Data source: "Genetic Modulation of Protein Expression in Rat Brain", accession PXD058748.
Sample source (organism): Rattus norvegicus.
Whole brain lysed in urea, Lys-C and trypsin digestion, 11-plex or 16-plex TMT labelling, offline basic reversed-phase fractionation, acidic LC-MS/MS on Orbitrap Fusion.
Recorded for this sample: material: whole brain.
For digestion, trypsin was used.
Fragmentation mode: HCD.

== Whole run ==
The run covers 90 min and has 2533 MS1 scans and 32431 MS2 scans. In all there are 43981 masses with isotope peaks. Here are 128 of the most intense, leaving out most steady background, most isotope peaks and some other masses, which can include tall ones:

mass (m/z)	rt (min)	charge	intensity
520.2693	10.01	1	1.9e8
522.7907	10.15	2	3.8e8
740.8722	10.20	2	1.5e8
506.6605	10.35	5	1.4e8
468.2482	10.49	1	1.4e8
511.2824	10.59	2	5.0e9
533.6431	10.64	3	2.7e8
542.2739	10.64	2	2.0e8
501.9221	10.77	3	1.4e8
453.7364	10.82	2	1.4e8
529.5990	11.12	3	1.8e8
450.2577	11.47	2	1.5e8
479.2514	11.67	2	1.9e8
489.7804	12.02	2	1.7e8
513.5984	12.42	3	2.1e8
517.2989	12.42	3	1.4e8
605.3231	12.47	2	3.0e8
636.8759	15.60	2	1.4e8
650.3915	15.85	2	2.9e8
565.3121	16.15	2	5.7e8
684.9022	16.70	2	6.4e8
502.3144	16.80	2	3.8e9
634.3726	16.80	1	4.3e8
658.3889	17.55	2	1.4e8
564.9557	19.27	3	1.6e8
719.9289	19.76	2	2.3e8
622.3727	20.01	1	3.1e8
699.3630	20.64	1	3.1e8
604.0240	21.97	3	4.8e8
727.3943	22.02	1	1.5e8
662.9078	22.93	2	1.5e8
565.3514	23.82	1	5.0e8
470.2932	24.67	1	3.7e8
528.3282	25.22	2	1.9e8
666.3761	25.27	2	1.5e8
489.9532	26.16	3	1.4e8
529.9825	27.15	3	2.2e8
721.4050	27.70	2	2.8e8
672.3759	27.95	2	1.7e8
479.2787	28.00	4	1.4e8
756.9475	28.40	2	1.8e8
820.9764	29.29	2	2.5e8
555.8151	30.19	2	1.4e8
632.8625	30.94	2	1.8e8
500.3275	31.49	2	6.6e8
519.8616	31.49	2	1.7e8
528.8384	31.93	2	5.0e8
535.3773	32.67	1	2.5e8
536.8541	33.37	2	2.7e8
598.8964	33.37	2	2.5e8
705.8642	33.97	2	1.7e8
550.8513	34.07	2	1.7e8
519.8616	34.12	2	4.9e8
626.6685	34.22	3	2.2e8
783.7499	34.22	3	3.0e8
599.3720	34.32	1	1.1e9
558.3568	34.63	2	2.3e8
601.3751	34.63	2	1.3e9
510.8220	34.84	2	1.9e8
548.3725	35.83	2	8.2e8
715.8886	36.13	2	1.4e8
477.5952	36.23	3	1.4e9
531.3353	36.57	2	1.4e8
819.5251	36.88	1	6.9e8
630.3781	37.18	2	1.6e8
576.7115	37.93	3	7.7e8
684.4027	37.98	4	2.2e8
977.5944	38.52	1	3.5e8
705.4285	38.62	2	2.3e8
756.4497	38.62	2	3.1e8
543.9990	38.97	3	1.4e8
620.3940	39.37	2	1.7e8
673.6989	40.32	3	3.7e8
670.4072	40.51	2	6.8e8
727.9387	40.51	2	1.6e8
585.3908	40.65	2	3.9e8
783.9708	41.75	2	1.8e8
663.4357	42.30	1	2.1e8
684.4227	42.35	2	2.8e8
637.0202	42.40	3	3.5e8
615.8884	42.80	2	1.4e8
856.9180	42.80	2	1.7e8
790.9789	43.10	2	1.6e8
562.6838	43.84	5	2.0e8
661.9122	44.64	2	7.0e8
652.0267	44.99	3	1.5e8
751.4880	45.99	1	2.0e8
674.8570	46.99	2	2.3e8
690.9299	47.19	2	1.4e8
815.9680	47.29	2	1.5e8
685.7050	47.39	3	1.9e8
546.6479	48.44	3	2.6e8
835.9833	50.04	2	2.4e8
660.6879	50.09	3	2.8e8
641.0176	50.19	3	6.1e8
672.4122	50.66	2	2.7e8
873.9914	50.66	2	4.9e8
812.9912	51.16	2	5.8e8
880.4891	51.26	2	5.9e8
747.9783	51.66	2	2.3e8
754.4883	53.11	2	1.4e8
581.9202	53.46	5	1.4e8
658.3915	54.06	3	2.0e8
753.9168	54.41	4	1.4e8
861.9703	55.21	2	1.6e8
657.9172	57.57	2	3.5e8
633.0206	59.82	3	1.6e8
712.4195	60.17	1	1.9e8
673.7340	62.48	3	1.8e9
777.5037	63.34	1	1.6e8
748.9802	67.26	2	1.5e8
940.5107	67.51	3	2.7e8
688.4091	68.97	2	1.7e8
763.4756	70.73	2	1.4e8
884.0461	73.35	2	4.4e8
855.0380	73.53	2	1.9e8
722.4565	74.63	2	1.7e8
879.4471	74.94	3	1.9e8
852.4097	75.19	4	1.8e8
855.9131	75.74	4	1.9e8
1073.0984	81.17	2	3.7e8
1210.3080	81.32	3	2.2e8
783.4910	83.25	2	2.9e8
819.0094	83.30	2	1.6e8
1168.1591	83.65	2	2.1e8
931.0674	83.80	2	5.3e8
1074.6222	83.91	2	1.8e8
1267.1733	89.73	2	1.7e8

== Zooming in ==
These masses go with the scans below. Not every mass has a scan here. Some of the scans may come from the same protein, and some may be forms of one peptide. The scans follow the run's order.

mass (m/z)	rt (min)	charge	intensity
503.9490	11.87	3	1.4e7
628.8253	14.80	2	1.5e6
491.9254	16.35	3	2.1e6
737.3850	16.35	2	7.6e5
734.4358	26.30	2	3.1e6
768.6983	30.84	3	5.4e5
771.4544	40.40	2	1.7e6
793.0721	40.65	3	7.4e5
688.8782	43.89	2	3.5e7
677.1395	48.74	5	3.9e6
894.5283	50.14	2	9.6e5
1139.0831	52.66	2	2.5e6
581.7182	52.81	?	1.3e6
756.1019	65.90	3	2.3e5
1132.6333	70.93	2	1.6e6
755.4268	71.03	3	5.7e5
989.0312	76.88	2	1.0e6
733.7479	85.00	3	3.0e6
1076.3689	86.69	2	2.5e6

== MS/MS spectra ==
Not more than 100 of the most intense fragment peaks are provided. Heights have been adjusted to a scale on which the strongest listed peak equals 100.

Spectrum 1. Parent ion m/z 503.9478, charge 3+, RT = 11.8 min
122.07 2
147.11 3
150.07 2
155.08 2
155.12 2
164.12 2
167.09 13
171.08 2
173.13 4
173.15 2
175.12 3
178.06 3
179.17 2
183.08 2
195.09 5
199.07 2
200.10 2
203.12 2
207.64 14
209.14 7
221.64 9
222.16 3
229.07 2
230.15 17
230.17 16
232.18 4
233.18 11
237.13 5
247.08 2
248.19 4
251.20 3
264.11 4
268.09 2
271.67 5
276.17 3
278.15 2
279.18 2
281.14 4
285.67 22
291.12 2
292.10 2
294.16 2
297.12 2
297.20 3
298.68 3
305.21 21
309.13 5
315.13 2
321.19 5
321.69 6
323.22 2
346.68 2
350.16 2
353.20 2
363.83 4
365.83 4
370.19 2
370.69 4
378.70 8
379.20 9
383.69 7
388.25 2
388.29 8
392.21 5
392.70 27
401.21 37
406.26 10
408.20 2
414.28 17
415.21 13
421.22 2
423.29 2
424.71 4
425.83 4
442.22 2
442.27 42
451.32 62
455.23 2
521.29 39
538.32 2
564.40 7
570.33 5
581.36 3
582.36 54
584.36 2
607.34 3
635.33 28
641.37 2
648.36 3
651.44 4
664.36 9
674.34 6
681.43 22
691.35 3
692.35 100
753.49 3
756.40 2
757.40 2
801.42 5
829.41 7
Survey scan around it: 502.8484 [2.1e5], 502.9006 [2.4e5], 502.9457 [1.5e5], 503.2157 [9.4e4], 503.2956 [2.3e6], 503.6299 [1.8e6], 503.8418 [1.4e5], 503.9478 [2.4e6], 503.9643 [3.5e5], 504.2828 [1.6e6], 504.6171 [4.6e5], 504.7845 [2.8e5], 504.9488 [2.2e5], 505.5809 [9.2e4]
Proposed sequence: [TMTpro]-TDNGHVMK[TMTpro]
Confidence in the match: 99%
From: Dipeptidyl peptidase like 10 (Dpp10, A0ABK0L8T6)
Assignments:
mz,ion
692.35,b4
451.32,y1
582.36,y2
521.29,b2
635.33,b3
681.43,y3
305.21,cleaved tag
415.21,b5^2
167.09,internal GH-CO
406.26,b1
664.36,a4
209.14,internal HV-CO
829.41,b5
674.34,b4-H2O
195.09,internal GH
309.13,internal NGH
801.42,a5
237.13,internal HV
607.34,a3
294.16,internal GHV
408.20,internal NGHV

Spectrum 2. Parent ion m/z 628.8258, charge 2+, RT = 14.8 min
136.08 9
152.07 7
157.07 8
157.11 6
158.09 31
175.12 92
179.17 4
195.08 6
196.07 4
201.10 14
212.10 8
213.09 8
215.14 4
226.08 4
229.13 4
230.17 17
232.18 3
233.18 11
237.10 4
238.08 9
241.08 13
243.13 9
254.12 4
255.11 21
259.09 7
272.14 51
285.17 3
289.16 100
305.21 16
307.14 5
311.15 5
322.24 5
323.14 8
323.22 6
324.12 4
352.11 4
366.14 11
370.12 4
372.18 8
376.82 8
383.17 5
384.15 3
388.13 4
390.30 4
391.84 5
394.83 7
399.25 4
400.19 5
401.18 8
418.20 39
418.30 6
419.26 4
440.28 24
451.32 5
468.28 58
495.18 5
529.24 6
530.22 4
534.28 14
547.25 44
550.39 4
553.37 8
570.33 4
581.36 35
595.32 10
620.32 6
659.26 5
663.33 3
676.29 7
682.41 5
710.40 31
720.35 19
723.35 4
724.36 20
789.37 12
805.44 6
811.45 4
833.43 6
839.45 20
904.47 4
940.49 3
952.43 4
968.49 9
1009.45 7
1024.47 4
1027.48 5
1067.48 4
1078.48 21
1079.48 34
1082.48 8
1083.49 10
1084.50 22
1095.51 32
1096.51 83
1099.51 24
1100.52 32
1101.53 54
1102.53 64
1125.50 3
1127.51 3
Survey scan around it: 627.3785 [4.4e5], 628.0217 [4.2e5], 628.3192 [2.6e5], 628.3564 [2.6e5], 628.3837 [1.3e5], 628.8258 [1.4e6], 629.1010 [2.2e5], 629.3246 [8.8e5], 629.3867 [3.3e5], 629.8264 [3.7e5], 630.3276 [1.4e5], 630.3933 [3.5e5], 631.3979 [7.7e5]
Proposed sequence: [TMTpro]-YIEEENR
Confidence in the match: 99%
From: Multiple C2 and transmembrane domain-containing protein 1 (Mctp1, D4ABL6)
Assignments:
mz,ion
289.16,y2
175.12,y1
468.28,b1
272.14,y2-NH3
547.25,y4
418.20,y3
581.36,b2
158.09,y1-NH3
710.40,b3
440.28,a1
839.45,b4
305.21,cleaved tag
241.08,internal EE-H2O
789.37,y6
968.49,b5
243.13,internal IE
136.08,imm Y
401.18,y3-NH3
553.37,a2
372.18,internal IEE
259.09,internal EE
676.29,y5
620.32,precursor-NH3^2
157.11,y1-H2O
529.24,y4-H2O
682.41,a3
400.19,y3-H2O
659.26,y5-NH3
215.14,internal IE-CO
811.45,a4
530.22,y4-NH3
370.12,internal EEE-H2O
388.13,internal EEE
940.49,a5

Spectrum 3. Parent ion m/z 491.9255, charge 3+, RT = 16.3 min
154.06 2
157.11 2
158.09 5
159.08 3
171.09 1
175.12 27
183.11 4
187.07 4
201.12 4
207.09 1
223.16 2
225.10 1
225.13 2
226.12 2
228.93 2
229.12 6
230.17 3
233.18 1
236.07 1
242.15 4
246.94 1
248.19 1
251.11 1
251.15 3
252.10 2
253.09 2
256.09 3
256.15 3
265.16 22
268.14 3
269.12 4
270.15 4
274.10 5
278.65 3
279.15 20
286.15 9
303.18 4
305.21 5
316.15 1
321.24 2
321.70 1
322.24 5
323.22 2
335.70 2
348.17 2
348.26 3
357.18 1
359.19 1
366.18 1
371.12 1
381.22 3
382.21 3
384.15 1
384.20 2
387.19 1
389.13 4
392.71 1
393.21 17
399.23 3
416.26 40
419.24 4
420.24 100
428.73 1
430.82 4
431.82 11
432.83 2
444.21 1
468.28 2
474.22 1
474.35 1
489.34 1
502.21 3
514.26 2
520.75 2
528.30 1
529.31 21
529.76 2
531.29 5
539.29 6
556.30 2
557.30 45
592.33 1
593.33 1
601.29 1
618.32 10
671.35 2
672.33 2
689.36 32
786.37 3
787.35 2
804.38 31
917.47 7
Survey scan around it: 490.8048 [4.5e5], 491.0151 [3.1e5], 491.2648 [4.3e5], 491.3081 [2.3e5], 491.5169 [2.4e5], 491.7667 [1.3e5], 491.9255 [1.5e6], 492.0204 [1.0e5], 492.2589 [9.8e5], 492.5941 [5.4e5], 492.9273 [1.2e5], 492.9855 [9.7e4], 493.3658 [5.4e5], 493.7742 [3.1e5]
Proposed sequence: [TMTpro]-DHLDASDLQR
Confidence in the match: 99%
From: Phosphoinositide phospholipase C (Plch2, A0A8I6GLE1)
Assignments:
mz,ion
420.24,b1
557.30,b2
416.26,y3
689.36,y6
804.38,y7
175.12,y1
529.31,a2
279.15,b2^2
393.21,b4^2
618.32,y5
286.15,y2-NH3
917.47,y8
539.29,b2-H2O
229.12,internal LD
531.29,y4
158.09,y1-NH3
274.10,internal DAS
305.21,cleaved tag
303.18,y2
201.12,internal LD-CO
270.15,b2-H2O^2
242.15,internal LQ
389.13,internal DASD
187.07,internal DA
399.23,y3-NH3
159.08,internal AS
786.37,y7-H2O
256.09,internal DAS-H2O
251.15,internal HL
787.35,y7-NH3
223.16,internal HL-CO
384.20,b4-H2O^2
671.35,y6-H2O
529.76,b7^2
335.70,b3^2
520.75,b7-H2O^2
157.11,y1-H2O
672.33,y6-NH3
514.26,y4-NH3
428.73,b5^2
316.15,internal SDL
366.18,internal HLD
387.19,internal LDAS
601.29,y5-NH3
357.18,internal DLQ
444.21,internal SDLQ

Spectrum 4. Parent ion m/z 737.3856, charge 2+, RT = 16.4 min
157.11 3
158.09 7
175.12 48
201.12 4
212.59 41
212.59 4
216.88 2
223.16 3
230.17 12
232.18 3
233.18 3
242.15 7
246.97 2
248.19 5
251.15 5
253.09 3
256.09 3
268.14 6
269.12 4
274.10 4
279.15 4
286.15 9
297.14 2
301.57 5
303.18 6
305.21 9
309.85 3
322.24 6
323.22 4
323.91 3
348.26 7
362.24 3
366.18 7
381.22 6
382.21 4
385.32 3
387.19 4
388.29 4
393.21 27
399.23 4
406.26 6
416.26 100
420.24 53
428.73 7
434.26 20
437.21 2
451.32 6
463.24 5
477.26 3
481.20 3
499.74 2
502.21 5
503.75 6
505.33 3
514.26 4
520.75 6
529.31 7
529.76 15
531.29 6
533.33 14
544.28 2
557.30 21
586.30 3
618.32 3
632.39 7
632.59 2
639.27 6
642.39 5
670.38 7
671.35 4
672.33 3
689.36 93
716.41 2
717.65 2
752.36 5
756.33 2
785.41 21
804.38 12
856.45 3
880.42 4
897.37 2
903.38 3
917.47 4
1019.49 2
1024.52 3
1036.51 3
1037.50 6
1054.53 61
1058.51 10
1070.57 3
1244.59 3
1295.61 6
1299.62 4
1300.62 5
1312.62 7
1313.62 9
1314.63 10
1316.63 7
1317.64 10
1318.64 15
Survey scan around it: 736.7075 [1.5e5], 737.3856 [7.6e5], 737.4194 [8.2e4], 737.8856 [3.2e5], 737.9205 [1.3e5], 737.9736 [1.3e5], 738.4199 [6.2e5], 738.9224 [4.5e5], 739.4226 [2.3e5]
Same neutral mass as scan 3, at another charge and at about the same time. Shared peaks include that scan's y1, y2, y3, y4, y5, y6, y7 and y8.
Proposed sequence: [TMTpro]-DHLDASDLQR
Confidence in the match: 99%
From: Phosphoinositide phospholipase C (Plch2, A0A8I6GLE1)
Assignments:
mz,ion
416.26,y3
689.36,y6
1054.53,y9
420.24,b1
175.12,y1
785.41,b4
557.30,b2
529.76,b7^2
804.38,y7
1058.51,b7
286.15,y2-NH3
305.21,cleaved tag
428.73,b5^2
242.15,internal LQ
670.38,b3
158.09,y1-NH3
366.18,internal HLD
529.31,a2
520.75,b7-H2O^2
1037.50,y9-NH3
303.18,y2
531.29,y4
251.15,internal HL
642.39,a3
463.24,b6-H2O^2
671.35,y6-H2O
399.23,y3-NH3
917.47,y8
274.10,internal DAS
387.19,internal LDAS
514.26,y4-NH3
223.16,internal HL-CO
856.45,b5
618.32,y5
256.09,internal DAS-H2O
157.11,y1-H2O
1036.51,y9-H2O
586.30,b8^2
672.33,y6-NH3
437.21,internal HLDA

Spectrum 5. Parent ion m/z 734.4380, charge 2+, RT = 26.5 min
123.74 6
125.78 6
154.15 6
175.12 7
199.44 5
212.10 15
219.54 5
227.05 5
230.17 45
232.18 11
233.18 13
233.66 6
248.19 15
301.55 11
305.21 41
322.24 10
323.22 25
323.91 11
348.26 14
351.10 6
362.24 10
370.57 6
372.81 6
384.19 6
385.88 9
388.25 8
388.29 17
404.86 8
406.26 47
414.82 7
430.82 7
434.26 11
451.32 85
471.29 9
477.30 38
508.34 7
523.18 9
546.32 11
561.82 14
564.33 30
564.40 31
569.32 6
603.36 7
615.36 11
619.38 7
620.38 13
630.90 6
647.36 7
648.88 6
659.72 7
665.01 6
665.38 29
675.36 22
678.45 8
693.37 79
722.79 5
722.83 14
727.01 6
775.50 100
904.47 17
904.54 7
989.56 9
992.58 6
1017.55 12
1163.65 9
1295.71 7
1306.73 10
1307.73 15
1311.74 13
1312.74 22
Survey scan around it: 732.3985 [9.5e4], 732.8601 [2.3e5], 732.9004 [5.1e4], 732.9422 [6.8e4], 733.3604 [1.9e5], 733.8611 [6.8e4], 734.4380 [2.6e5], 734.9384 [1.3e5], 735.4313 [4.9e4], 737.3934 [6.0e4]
Proposed sequence: [TMTpro]-TASEPNLK[TMTpro]
Confidence in the match: 99%
From: Histone deacetylase 4 (Hdac4, Q99P99)
Assignments:
mz,ion
775.50,y4
451.32,y1
693.37,b4
406.26,b1
305.21,cleaved tag
477.30,b2
564.40,y2
564.33,b3
665.38,a4
675.36,b4-H2O
904.47,b6
212.10,internal PN
1017.55,b7
546.32,b3-H2O
989.56,a7
678.45,y3
388.25,y4^2
904.54,y5

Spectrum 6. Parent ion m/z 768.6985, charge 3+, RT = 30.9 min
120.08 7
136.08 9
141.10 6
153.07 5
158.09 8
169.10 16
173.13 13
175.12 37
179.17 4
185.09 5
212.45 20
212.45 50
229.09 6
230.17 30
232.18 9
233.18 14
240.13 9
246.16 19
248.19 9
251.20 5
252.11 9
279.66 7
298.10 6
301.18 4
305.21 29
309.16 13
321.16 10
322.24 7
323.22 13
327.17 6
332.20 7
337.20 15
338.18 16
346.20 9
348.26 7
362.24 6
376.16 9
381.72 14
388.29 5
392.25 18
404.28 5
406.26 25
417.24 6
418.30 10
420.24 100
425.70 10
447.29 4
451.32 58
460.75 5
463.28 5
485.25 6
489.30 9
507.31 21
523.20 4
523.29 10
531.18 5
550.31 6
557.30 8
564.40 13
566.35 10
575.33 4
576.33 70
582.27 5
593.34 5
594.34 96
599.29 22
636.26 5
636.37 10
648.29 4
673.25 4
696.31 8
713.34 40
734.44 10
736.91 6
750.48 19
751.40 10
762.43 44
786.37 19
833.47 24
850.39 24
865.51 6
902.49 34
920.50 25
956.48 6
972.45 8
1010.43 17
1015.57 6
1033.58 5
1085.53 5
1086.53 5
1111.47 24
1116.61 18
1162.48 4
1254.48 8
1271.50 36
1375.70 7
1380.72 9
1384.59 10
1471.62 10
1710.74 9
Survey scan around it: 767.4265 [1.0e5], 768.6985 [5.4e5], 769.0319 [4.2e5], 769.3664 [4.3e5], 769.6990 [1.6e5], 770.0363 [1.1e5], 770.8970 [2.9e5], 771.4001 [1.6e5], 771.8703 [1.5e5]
Proposed sequence: [TMTpro]-TTSPAASIC[Carbamidomethyl]TC[Carbamidomethyl]HNNFYR
Confidence in the match: 99%
From: Ephrin type-B receptor 3 (Ephb3, A6JS76)
Assignments:
mz,ion
594.34,b3
576.33,b3-H2O
762.43,b5
713.34,y5
175.12,y1
1271.50,y9
902.49,b7-H2O
305.21,cleaved tag
406.26,b1
920.50,b7
850.39,y6
833.47,b6
1111.47,y8
599.29,y4
507.31,b2
1010.43,y7
169.10,internal PA
338.18,y2
1471.62,y11
321.16,y2-NH3
566.35,a3
734.44,a5
425.70,y6^2
1384.59,y10
136.08,imm Y
1710.74,y14
489.30,b2-H2O
252.11,internal HN
240.13,internal PAA
376.16,internal NNF
696.31,y5-NH3
158.09,y1-NH3
1254.48,y9-NH3
120.08,imm F
298.10,internal C[Carbamidomethyl]H
1015.57,b8-H2O
229.09,internal NN
485.25,y3
141.10,internal PA-CO
327.17,internal SPAA
636.26,y9^2
185.09,internal SP
1033.58,b8
582.27,y4-NH3

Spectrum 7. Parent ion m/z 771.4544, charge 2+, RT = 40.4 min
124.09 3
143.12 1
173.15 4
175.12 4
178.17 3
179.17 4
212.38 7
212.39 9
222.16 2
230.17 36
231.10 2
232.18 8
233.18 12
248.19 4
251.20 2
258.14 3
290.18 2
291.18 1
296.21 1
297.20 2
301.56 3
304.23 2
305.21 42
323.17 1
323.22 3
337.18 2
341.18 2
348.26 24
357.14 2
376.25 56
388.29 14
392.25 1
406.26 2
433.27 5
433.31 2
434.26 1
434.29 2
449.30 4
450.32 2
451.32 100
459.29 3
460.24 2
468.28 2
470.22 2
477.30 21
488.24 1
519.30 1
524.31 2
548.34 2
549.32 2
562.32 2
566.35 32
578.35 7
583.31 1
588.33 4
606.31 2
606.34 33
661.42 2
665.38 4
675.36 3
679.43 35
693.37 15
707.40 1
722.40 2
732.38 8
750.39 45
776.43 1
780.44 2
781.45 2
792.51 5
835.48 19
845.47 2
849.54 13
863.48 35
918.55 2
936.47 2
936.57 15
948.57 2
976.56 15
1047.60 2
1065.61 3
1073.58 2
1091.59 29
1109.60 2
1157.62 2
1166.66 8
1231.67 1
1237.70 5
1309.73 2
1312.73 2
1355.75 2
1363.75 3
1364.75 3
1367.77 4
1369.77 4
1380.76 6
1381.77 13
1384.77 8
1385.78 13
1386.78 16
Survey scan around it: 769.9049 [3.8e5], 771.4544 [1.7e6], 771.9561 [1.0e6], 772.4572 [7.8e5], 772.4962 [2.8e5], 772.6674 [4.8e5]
Proposed sequence: [TMTpro]-ATESGILDK[TMTpro]
Confidence in the match: 99%
From: Microtubule-actin crosslinking factor 1 (Macf1, M9MMM9)
Assignments:
mz,ion
451.32,y1
376.25,b1
750.39,b5
305.21,cleaved tag
679.43,y3
863.48,b6
606.34,b3
566.35,y2
1091.59,b8
348.26,a1
477.30,b2
835.48,a6
976.56,b7
936.57,y6
693.37,b4
849.54,y5
1166.66,y8
732.38,b5-H2O
578.35,a3
792.51,y4
665.38,a4
588.33,b3-H2O
449.30,a2
459.29,b2-H2O
1065.61,y7
258.14,internal SGI
675.36,b4-H2O
1073.58,b8-H2O
948.57,a7
231.10,internal TE
918.55,y6-H2O
845.47,b6-H2O
722.40,a5
434.29,y1-NH3
548.34,y2-H2O
1047.60,y7-H2O
433.31,y1-H2O
549.32,y2-NH3
661.42,y3-H2O

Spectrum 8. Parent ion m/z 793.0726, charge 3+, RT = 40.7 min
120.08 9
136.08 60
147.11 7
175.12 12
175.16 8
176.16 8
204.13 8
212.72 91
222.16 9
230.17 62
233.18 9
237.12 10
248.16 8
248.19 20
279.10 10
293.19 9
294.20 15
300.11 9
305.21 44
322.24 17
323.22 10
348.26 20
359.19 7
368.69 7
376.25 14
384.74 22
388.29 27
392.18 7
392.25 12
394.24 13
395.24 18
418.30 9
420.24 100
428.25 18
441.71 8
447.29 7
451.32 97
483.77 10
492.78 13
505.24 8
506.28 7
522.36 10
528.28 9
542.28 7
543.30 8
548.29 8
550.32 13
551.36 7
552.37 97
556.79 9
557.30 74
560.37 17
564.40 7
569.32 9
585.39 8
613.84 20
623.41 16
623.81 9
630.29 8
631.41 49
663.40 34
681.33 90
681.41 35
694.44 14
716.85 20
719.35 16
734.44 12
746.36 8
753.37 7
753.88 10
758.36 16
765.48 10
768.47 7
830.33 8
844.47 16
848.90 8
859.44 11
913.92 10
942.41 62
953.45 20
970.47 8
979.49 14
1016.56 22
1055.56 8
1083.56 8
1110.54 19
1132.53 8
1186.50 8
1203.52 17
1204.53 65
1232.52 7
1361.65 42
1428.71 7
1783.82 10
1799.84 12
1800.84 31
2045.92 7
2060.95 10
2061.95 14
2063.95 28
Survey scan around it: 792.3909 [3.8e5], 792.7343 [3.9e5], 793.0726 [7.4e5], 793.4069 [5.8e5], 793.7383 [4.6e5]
Proposed sequence: [TMTpro]-DC[Carbamidomethyl]RYALYDATYETK[TMTpro]
Confidence in the match: 99%
From: Cofilin-1 (Cfl1, P45592)
Assignments:
mz,ion
420.24,b1
451.32,y1
552.37,y2
681.33,b8^2
557.30,y7-H2O^2
136.08,imm Y
305.21,cleaved tag
1361.65,b8
681.41,y3
663.40,y3-H2O
1016.56,y6
716.85,b9^2
953.45,b5-NH3
758.36,b10-H2O^2
719.35,b3-NH3
844.47,y4
979.49,y13^2
392.25,a1
279.10,internal YD
623.81,b7^2
1055.56,a6
970.47,b5
848.90,b11^2
1083.56,b6
441.71,b4-NH3^2
392.18,internal LYD
368.69,b3^2
542.28,b6^2

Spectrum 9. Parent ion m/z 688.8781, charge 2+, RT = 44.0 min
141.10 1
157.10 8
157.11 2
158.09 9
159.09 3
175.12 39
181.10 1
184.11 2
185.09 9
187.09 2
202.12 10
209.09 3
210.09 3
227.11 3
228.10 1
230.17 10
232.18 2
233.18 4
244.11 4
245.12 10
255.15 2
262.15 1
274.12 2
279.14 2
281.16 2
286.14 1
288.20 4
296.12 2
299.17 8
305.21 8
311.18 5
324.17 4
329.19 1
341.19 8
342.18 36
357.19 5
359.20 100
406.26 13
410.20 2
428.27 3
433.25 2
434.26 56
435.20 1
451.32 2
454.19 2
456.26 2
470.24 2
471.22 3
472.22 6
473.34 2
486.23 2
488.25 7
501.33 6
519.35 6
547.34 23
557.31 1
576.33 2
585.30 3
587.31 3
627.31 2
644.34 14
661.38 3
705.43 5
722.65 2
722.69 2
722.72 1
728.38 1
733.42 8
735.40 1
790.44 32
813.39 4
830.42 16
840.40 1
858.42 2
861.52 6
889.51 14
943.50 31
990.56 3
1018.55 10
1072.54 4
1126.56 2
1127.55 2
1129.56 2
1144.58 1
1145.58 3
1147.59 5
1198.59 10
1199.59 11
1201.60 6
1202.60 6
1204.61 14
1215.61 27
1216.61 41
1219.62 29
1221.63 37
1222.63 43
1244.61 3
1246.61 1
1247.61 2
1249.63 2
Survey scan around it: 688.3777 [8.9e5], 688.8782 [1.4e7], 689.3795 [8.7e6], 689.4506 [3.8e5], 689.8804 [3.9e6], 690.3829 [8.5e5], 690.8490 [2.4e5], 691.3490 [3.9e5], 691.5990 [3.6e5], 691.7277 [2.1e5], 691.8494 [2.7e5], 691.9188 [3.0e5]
Proposed sequence: [TMTpro]-EIWGVEPSR
Confidence in the match: 99%
From: a variant or close relative of Glycogen phosphorylase, muscle form (Pygm, P09812)
Assignments:
mz,ion
359.20,y3
434.26,b1
175.12,y1
342.18,y3-NH3
790.44,b4
943.50,y8
547.34,b2
830.42,y7
644.34,y6
889.51,b5
406.26,a1
1018.55,b6
245.12,y2-NH3
185.09,internal PS
158.09,y1-NH3
157.10,internal GV
341.19,y3-H2O
305.21,cleaved tag
733.42,b3
488.25,y4
519.35,a2
861.52,a5
472.22,internal WGVE
357.19,internal IWG
705.43,a3
244.11,internal WG
813.39,y7-NH3
587.31,y5
159.09,imm W
471.22,y4-NH3
990.56,a6
157.11,y1-H2O
627.31,y6-NH3
470.24,y4-H2O
456.26,internal IWGV
286.14,internal GVE
262.15,y2

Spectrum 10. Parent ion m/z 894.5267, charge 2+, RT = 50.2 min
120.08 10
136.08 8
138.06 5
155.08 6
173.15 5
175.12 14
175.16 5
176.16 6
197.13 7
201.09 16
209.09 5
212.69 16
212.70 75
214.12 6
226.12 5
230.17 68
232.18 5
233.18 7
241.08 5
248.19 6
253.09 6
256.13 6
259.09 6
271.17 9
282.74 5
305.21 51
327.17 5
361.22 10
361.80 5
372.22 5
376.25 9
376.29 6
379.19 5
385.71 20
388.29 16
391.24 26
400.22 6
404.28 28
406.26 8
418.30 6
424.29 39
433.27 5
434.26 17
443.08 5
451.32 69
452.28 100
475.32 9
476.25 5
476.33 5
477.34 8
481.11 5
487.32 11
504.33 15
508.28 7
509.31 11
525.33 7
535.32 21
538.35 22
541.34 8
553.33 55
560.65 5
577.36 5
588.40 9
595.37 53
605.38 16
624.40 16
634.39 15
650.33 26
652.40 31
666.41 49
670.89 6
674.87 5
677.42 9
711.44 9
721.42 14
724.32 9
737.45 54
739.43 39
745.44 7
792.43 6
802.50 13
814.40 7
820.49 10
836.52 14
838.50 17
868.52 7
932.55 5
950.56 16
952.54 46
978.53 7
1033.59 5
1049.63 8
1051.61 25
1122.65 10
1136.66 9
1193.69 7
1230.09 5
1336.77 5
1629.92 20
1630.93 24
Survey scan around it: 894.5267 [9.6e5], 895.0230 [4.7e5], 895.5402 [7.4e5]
Proposed sequence: [TMTpro]-FTVSVNVAAGSK[TMTpro]
Confidence in the match: 99%
From: Inter-alpha-trypsin inhibitor heavy chain H3 (Itih3, Q63416)
Assignments:
mz,ion
452.28,b1
451.32,y1
553.33,b2
737.45,y5
595.37,y3
305.21,cleaved tag
666.41,y4
952.54,b6
739.43,b4
424.29,a1
652.40,b3
1051.61,b7
538.35,y2
535.32,b2-H2O
838.50,b5
624.40,a3
950.56,y7
634.39,b3-H2O
721.42,b4-H2O
836.52,y6
1122.65,b8
820.49,b5-H2O
120.08,imm F
711.44,a4
1136.66,y9
1049.63,y8
525.33,a2
1193.69,b9
214.12,internal VN
400.22,internal VSVN
577.36,y3-H2O
1336.77,y11
1033.59,b7-H2O
932.55,y7-H2O

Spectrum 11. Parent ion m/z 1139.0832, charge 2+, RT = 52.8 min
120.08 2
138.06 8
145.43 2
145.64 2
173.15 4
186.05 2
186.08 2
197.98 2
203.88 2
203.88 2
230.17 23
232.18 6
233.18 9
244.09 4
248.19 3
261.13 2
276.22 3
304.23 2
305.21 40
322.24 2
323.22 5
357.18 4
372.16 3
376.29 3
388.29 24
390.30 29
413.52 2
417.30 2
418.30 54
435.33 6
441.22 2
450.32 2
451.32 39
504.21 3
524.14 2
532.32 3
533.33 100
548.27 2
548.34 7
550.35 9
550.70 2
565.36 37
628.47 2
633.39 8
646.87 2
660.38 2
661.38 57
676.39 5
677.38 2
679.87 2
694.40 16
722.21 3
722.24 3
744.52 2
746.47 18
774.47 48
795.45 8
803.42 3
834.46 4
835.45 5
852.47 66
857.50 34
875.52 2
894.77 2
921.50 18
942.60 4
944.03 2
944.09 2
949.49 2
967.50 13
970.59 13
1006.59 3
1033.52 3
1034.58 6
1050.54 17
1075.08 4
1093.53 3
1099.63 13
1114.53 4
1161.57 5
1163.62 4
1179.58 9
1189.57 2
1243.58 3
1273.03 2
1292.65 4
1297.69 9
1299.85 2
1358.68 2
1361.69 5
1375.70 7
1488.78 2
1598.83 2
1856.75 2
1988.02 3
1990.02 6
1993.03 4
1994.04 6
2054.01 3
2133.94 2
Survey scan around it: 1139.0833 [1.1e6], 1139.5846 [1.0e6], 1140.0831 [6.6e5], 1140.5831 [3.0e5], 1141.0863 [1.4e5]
Proposed sequence: [TMTpro]-IDQLM[Oxidation]IEM[Oxidation]DGTENK[TMTpro]
Confidence in the match: 99%
From: Alpha-enolase (Eno1, P04764)
Assignments:
mz,ion
533.33,b2
852.47,y5
661.38,b3
418.30,b1
774.47,b4
305.21,cleaved tag
451.32,y1
565.36,y2
857.50,b5-CH4SO
390.30,a1
746.47,a4
921.50,b5
1050.54,y7-CH4SO
694.40,y3
967.50,y6
1099.63,b7-CH4SO
970.59,b6-CH4SO
1179.58,y8-CH4SO
633.39,a3
795.45,y4
548.34,y2-NH3
1034.58,b6
676.39,y3-H2O
1361.69,b9-CH4SO
835.45,y5-NH3
1292.65,b8-H2O
834.46,y5-H2O
244.09,internal DQ
1163.62,b7
357.18,internal DQL
1114.53,y7
1243.58,y8
504.21,internal DQLM[Oxidation]
1006.59,a6
261.13,internal LM[Oxidation]
677.38,y3-NH3
949.49,y6-H2O

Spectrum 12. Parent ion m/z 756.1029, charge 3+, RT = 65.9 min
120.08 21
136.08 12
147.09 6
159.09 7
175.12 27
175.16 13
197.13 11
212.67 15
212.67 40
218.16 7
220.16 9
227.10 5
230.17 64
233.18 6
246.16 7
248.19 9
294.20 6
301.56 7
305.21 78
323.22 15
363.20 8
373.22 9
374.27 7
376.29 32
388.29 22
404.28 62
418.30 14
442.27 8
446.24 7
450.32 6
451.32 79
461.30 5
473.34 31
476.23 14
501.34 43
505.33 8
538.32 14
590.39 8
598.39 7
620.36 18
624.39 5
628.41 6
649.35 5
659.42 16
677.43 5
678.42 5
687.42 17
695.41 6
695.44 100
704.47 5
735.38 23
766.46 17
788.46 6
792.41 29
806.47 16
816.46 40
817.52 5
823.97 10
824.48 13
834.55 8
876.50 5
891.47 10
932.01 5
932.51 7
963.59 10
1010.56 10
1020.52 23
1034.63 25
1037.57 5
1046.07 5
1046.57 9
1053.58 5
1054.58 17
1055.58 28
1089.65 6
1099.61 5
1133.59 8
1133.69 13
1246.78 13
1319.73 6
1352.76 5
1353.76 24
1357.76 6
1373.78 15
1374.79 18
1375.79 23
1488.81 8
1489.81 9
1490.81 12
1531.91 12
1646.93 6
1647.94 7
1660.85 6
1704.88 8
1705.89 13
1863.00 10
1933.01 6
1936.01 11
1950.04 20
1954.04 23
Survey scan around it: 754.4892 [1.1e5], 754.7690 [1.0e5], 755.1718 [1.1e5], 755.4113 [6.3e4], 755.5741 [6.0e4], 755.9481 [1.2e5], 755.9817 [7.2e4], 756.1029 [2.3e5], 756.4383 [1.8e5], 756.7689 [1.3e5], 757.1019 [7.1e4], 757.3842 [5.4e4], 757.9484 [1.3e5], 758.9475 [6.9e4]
Proposed sequence: [TMTpro]-VTDDGVELVAENLRK[TMTpro]
Confidence in the match: 99%
From: F-box/LRR-repeat protein 16 (Fbxl16, Q5MJ12)
Assignments:
mz,ion
451.32,y1
305.21,cleaved tag
404.28,b1
376.29,a1
792.41,b5
1034.63,y6
1020.52,b7
735.38,b4
620.36,b3
766.46,y11^2
824.48,y12^2 13C
1133.69,y7
1246.78,y8
1531.91,y11
891.47,b6
823.97,y12^2
963.59,y5
1863.00,y14
1133.59,b8
590.39,y2-NH3
505.33,b2
834.55,y4
1647.94,y12 13C
932.51,y14^2 13C
1646.93,y12
932.01,y14^2
817.52,y4-NH3

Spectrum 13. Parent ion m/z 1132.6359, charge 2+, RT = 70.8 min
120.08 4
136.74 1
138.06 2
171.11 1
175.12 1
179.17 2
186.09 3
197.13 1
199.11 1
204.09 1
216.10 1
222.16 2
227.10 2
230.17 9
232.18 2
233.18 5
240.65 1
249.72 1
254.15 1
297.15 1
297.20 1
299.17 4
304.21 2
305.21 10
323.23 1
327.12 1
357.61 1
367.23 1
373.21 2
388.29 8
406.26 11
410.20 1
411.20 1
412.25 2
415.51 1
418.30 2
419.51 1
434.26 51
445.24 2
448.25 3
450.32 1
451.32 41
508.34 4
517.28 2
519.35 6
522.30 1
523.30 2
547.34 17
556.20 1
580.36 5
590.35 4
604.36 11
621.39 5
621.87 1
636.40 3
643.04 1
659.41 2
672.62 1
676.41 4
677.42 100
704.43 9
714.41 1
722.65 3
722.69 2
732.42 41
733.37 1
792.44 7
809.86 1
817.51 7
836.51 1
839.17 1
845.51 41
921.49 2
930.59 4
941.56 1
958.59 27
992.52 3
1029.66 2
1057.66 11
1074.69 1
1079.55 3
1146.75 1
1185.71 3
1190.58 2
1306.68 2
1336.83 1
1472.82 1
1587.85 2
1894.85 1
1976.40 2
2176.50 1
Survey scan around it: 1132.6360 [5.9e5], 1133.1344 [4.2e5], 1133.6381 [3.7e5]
Proposed sequence: [TMTpro]-EIGQLIVQSAEDPEK[TMTpro]
Confidence in the match: 99%
From: DENN domain containing 10 (Dennd10, A0ABK0LUV8)
Assignments:
mz,ion
677.42,y3
434.26,b1
845.51,b5
732.42,b4
451.32,y1
958.59,b6
547.34,b2
1057.66,b7
604.36,b3
406.26,a1
305.21,cleaved tag
704.43,a4
817.51,a5
792.44,y4
519.35,a2
580.36,y2
930.59,a6
299.17,internal IGQ
992.52,y6
186.09,internal GQ
1185.71,b8
1079.55,y7
1306.68,y9
1587.85,b12
921.49,y5
412.25,internal IGQL
227.10,internal PE
659.41,y3-H2O
1190.58,y8-NH3
1029.66,a7
714.41,b4-H2O
941.56,b6-NH3
199.11,internal PE-CO
1472.82,b11
216.10,internal QS
171.11,internal IG

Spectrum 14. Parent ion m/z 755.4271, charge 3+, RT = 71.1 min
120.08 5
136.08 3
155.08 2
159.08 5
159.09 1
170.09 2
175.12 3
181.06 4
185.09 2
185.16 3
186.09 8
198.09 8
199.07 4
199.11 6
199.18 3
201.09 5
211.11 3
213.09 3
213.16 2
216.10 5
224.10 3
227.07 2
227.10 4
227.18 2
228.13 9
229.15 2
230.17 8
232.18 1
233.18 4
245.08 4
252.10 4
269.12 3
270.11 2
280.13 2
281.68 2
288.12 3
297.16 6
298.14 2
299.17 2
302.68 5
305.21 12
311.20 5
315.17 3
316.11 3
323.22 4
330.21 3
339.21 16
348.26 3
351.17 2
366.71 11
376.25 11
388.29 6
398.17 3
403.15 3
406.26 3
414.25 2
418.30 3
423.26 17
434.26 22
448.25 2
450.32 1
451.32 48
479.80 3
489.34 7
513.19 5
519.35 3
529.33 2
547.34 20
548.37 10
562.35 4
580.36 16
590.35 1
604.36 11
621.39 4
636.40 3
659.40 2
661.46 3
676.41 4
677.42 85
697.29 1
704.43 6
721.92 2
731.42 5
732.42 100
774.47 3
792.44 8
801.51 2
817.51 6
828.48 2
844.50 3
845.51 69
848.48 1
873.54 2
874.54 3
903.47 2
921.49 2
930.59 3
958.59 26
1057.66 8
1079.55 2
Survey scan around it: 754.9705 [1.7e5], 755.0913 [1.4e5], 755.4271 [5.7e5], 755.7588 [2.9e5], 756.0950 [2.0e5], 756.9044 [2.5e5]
Same neutral mass as scan 13, in a different charge state and at about the same time. The peaks in common include scan 13's b6, b7, y1, y2, y3, y4, y5 and y7.
Proposed sequence: [TMTpro]-EIGQLIVQSAEDPEK[TMTpro]
Confidence in the match: 99%
From: DENN domain containing 10 (Dennd10, A0ABK0LUV8)
Assignments:
mz,ion
732.42,b4
677.42,y3
845.51,b5
451.32,y1
958.59,b6
434.26,b1
547.34,b2
339.21,y3^2
580.36,y2
305.21,cleaved tag
604.36,b3
228.13,internal VQ
198.09,internal QS-H2O
792.44,y4
1057.66,b7
186.09,internal GQ
704.43,a4
817.51,a5
297.16,internal VQS-H2O
199.11,internal PE-CO
159.08,internal SA
201.09,internal AE
216.10,internal QS
227.10,internal PE
562.35,y2-H2O
245.08,internal ED
288.12,internal SAE
199.18,internal LI-CO
185.16,internal IV-CO
930.59,a6
316.11,internal AED
330.21,y3-H2O^2
315.17,internal VQS
406.26,a1
519.35,a2
213.09,internal DP
403.15,internal SAED
185.09,internal DP-CO
299.17,internal IGQ
659.40,y3-H2O
213.16,internal IV
903.47,y5-H2O
281.68,y2-H2O^2
227.18,internal LI
921.49,y5
227.07,internal ED-H2O
270.11,internal SAE-H2O
828.48,b5-NH3
1079.55,y7
529.33,b2-H2O

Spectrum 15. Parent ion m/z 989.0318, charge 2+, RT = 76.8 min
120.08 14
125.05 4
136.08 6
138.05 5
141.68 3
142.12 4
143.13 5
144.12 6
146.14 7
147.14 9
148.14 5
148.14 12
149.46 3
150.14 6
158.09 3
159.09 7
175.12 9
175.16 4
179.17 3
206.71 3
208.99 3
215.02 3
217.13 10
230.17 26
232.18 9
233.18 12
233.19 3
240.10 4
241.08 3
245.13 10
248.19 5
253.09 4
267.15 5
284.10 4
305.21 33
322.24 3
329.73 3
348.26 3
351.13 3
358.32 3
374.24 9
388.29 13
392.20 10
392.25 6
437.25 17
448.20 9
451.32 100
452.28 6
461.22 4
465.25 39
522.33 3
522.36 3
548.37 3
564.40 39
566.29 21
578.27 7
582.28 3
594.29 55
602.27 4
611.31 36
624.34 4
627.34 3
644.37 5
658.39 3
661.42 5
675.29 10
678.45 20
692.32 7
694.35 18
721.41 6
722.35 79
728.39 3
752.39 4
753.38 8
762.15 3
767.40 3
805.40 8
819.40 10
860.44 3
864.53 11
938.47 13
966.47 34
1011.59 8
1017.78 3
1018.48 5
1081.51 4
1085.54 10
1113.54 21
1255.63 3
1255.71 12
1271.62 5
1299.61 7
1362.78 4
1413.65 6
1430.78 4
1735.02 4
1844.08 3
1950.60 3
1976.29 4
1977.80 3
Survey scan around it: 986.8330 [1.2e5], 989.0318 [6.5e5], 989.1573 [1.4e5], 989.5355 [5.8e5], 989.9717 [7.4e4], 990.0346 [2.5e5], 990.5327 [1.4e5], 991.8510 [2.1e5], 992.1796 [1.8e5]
Proposed sequence: [TMTpro]-C[Carbamidomethyl]EQPFFWNIK[TMTpro]
Confidence in the match: 99%
From: WD repeat and FYVE domain-containing protein 1 (Wdfy1, A0A0G2K3L8)
Assignments:
mz,ion
451.32,y1
722.35,b3
594.29,b2
465.25,b1
564.40,y2
966.47,b5
305.21,cleaved tag
566.29,a2
1113.54,b6
678.45,y3
694.35,a3
437.25,a1
120.08,imm F
938.47,a5
1255.71,y7
864.53,y4
217.13,internal PF-CO
245.13,internal PF
1085.54,a6
392.20,internal PFF
819.40,b4
448.20,internal FWN
805.40,internal PFFWNI
1011.59,y5
159.09,imm W
692.32,internal PFFWN
578.27,internal PFFW
1299.61,b7
1413.65,b8
661.42,y3-NH3
1271.62,a7

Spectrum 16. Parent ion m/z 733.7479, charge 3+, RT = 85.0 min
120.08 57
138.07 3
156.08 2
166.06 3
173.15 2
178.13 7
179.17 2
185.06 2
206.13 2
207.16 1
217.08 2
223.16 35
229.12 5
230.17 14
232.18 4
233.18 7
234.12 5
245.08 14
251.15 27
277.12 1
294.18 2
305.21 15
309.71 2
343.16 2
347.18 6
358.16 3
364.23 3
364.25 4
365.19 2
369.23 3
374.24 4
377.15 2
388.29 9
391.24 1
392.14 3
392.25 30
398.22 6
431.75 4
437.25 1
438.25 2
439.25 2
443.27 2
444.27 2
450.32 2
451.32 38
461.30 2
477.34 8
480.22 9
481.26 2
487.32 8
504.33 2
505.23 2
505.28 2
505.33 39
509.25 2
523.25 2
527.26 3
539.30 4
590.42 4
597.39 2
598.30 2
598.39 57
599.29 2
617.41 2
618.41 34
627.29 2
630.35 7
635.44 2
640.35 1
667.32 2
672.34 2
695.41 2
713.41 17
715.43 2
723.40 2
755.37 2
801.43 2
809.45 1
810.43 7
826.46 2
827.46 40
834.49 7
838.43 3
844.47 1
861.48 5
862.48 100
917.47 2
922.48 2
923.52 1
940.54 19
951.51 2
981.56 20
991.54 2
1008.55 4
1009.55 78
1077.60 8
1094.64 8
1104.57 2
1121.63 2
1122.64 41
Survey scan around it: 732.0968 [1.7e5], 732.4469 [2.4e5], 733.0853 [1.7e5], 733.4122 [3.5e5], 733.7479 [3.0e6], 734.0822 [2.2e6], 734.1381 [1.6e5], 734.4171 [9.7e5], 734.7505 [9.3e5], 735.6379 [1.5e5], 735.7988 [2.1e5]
Proposed sequence: [TMTpro]-SIIDEFLHINDFK[TMTpro]
Confidence in the match: 99%
From: Eukaryotic translation initiation factor 4 gamma, 3 (Eif4g3, A0A8I6A378)
Assignments:
mz,ion
862.48,b5
1009.55,b6
598.39,y2
120.08,imm F
1122.64,b7
827.46,y4
505.33,b2
451.32,y1
223.16,internal LH-CO
618.41,b3
392.25,b1
251.15,internal LH
981.56,a6
940.54,y5
713.41,y3
305.21,cleaved tag
245.08,internal DE
480.22,internal HIND
477.34,a2
1077.60,y6
1094.64,a7
487.32,b2-H2O
834.49,a5
630.35,b8^2
810.43,y4-NH3
398.22,internal FLH
229.12,internal ID
539.30,y6^2
364.25,a1
590.42,a3
358.16,internal IDE
527.26,internal EFLH
392.14,internal DEF
364.23,internal LHI
505.23,internal IDEF
343.16,internal IND
365.19,internal HIN
991.54,b6-H2O
801.43,b11^2
217.08,internal DE-CO
715.43,b4-H2O
695.41,y3-H2O
377.15,internal NDF
844.47,b5-H2O
923.52,y5-NH3
809.45,y4-H2O
277.12,internal EF

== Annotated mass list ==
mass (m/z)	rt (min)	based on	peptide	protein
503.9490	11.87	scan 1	[TMTpro]-TDNGHVMK[TMTpro]	Dpp10
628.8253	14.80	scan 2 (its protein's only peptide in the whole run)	[TMTpro]-YIEEENR	Mctp1 (rests on one peptide)
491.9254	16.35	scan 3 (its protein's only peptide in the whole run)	[TMTpro]-DHLDASDLQR	Plch2 (rests on one peptide)
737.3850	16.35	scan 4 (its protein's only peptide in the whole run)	[TMTpro]-DHLDASDLQR	Plch2 (rests on one peptide)
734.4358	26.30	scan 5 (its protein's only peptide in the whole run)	[TMTpro]-TASEPNLK[TMTpro]	Hdac4 (rests on one peptide)
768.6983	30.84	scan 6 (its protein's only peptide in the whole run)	[TMTpro]-TTSPAASIC[Carbamidomethyl]TC[Carbamidomethyl]HNNFYR	Ephb3 (rests on one peptide)
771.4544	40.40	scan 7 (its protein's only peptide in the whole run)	[TMTpro]-ATESGILDK[TMTpro]	Macf1 (rests on one peptide)
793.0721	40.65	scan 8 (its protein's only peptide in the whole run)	[TMTpro]-DC[Carbamidomethyl]RYALYDATYETK[TMTpro]	Cfl1 (rests on one peptide)
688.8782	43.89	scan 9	[TMTpro]-EIWGVEPSR	a variant or close relative of Pygm
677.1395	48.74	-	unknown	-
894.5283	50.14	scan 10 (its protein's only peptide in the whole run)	[TMTpro]-FTVSVNVAAGSK[TMTpro]	Itih3 (rests on one peptide)
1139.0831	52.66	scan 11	[TMTpro]-IDQLM[Oxidation]IEM[Oxidation]DGTENK[TMTpro]	Eno1
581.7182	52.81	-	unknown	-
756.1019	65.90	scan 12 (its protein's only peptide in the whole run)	[TMTpro]-VTDDGVELVAENLRK[TMTpro]	Fbxl16 (rests on one peptide)
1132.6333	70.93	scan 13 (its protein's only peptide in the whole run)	[TMTpro]-EIGQLIVQSAEDPEK[TMTpro]	Dennd10 (rests on one peptide)
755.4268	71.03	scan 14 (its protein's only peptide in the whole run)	[TMTpro]-EIGQLIVQSAEDPEK[TMTpro]	Dennd10 (rests on one peptide)
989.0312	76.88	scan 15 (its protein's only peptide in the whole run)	[TMTpro]-C[Carbamidomethyl]EQPFFWNIK[TMTpro]	Wdfy1 (rests on one peptide)
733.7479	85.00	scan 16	[TMTpro]-SIIDEFLHINDFK[TMTpro]	Eif4g3
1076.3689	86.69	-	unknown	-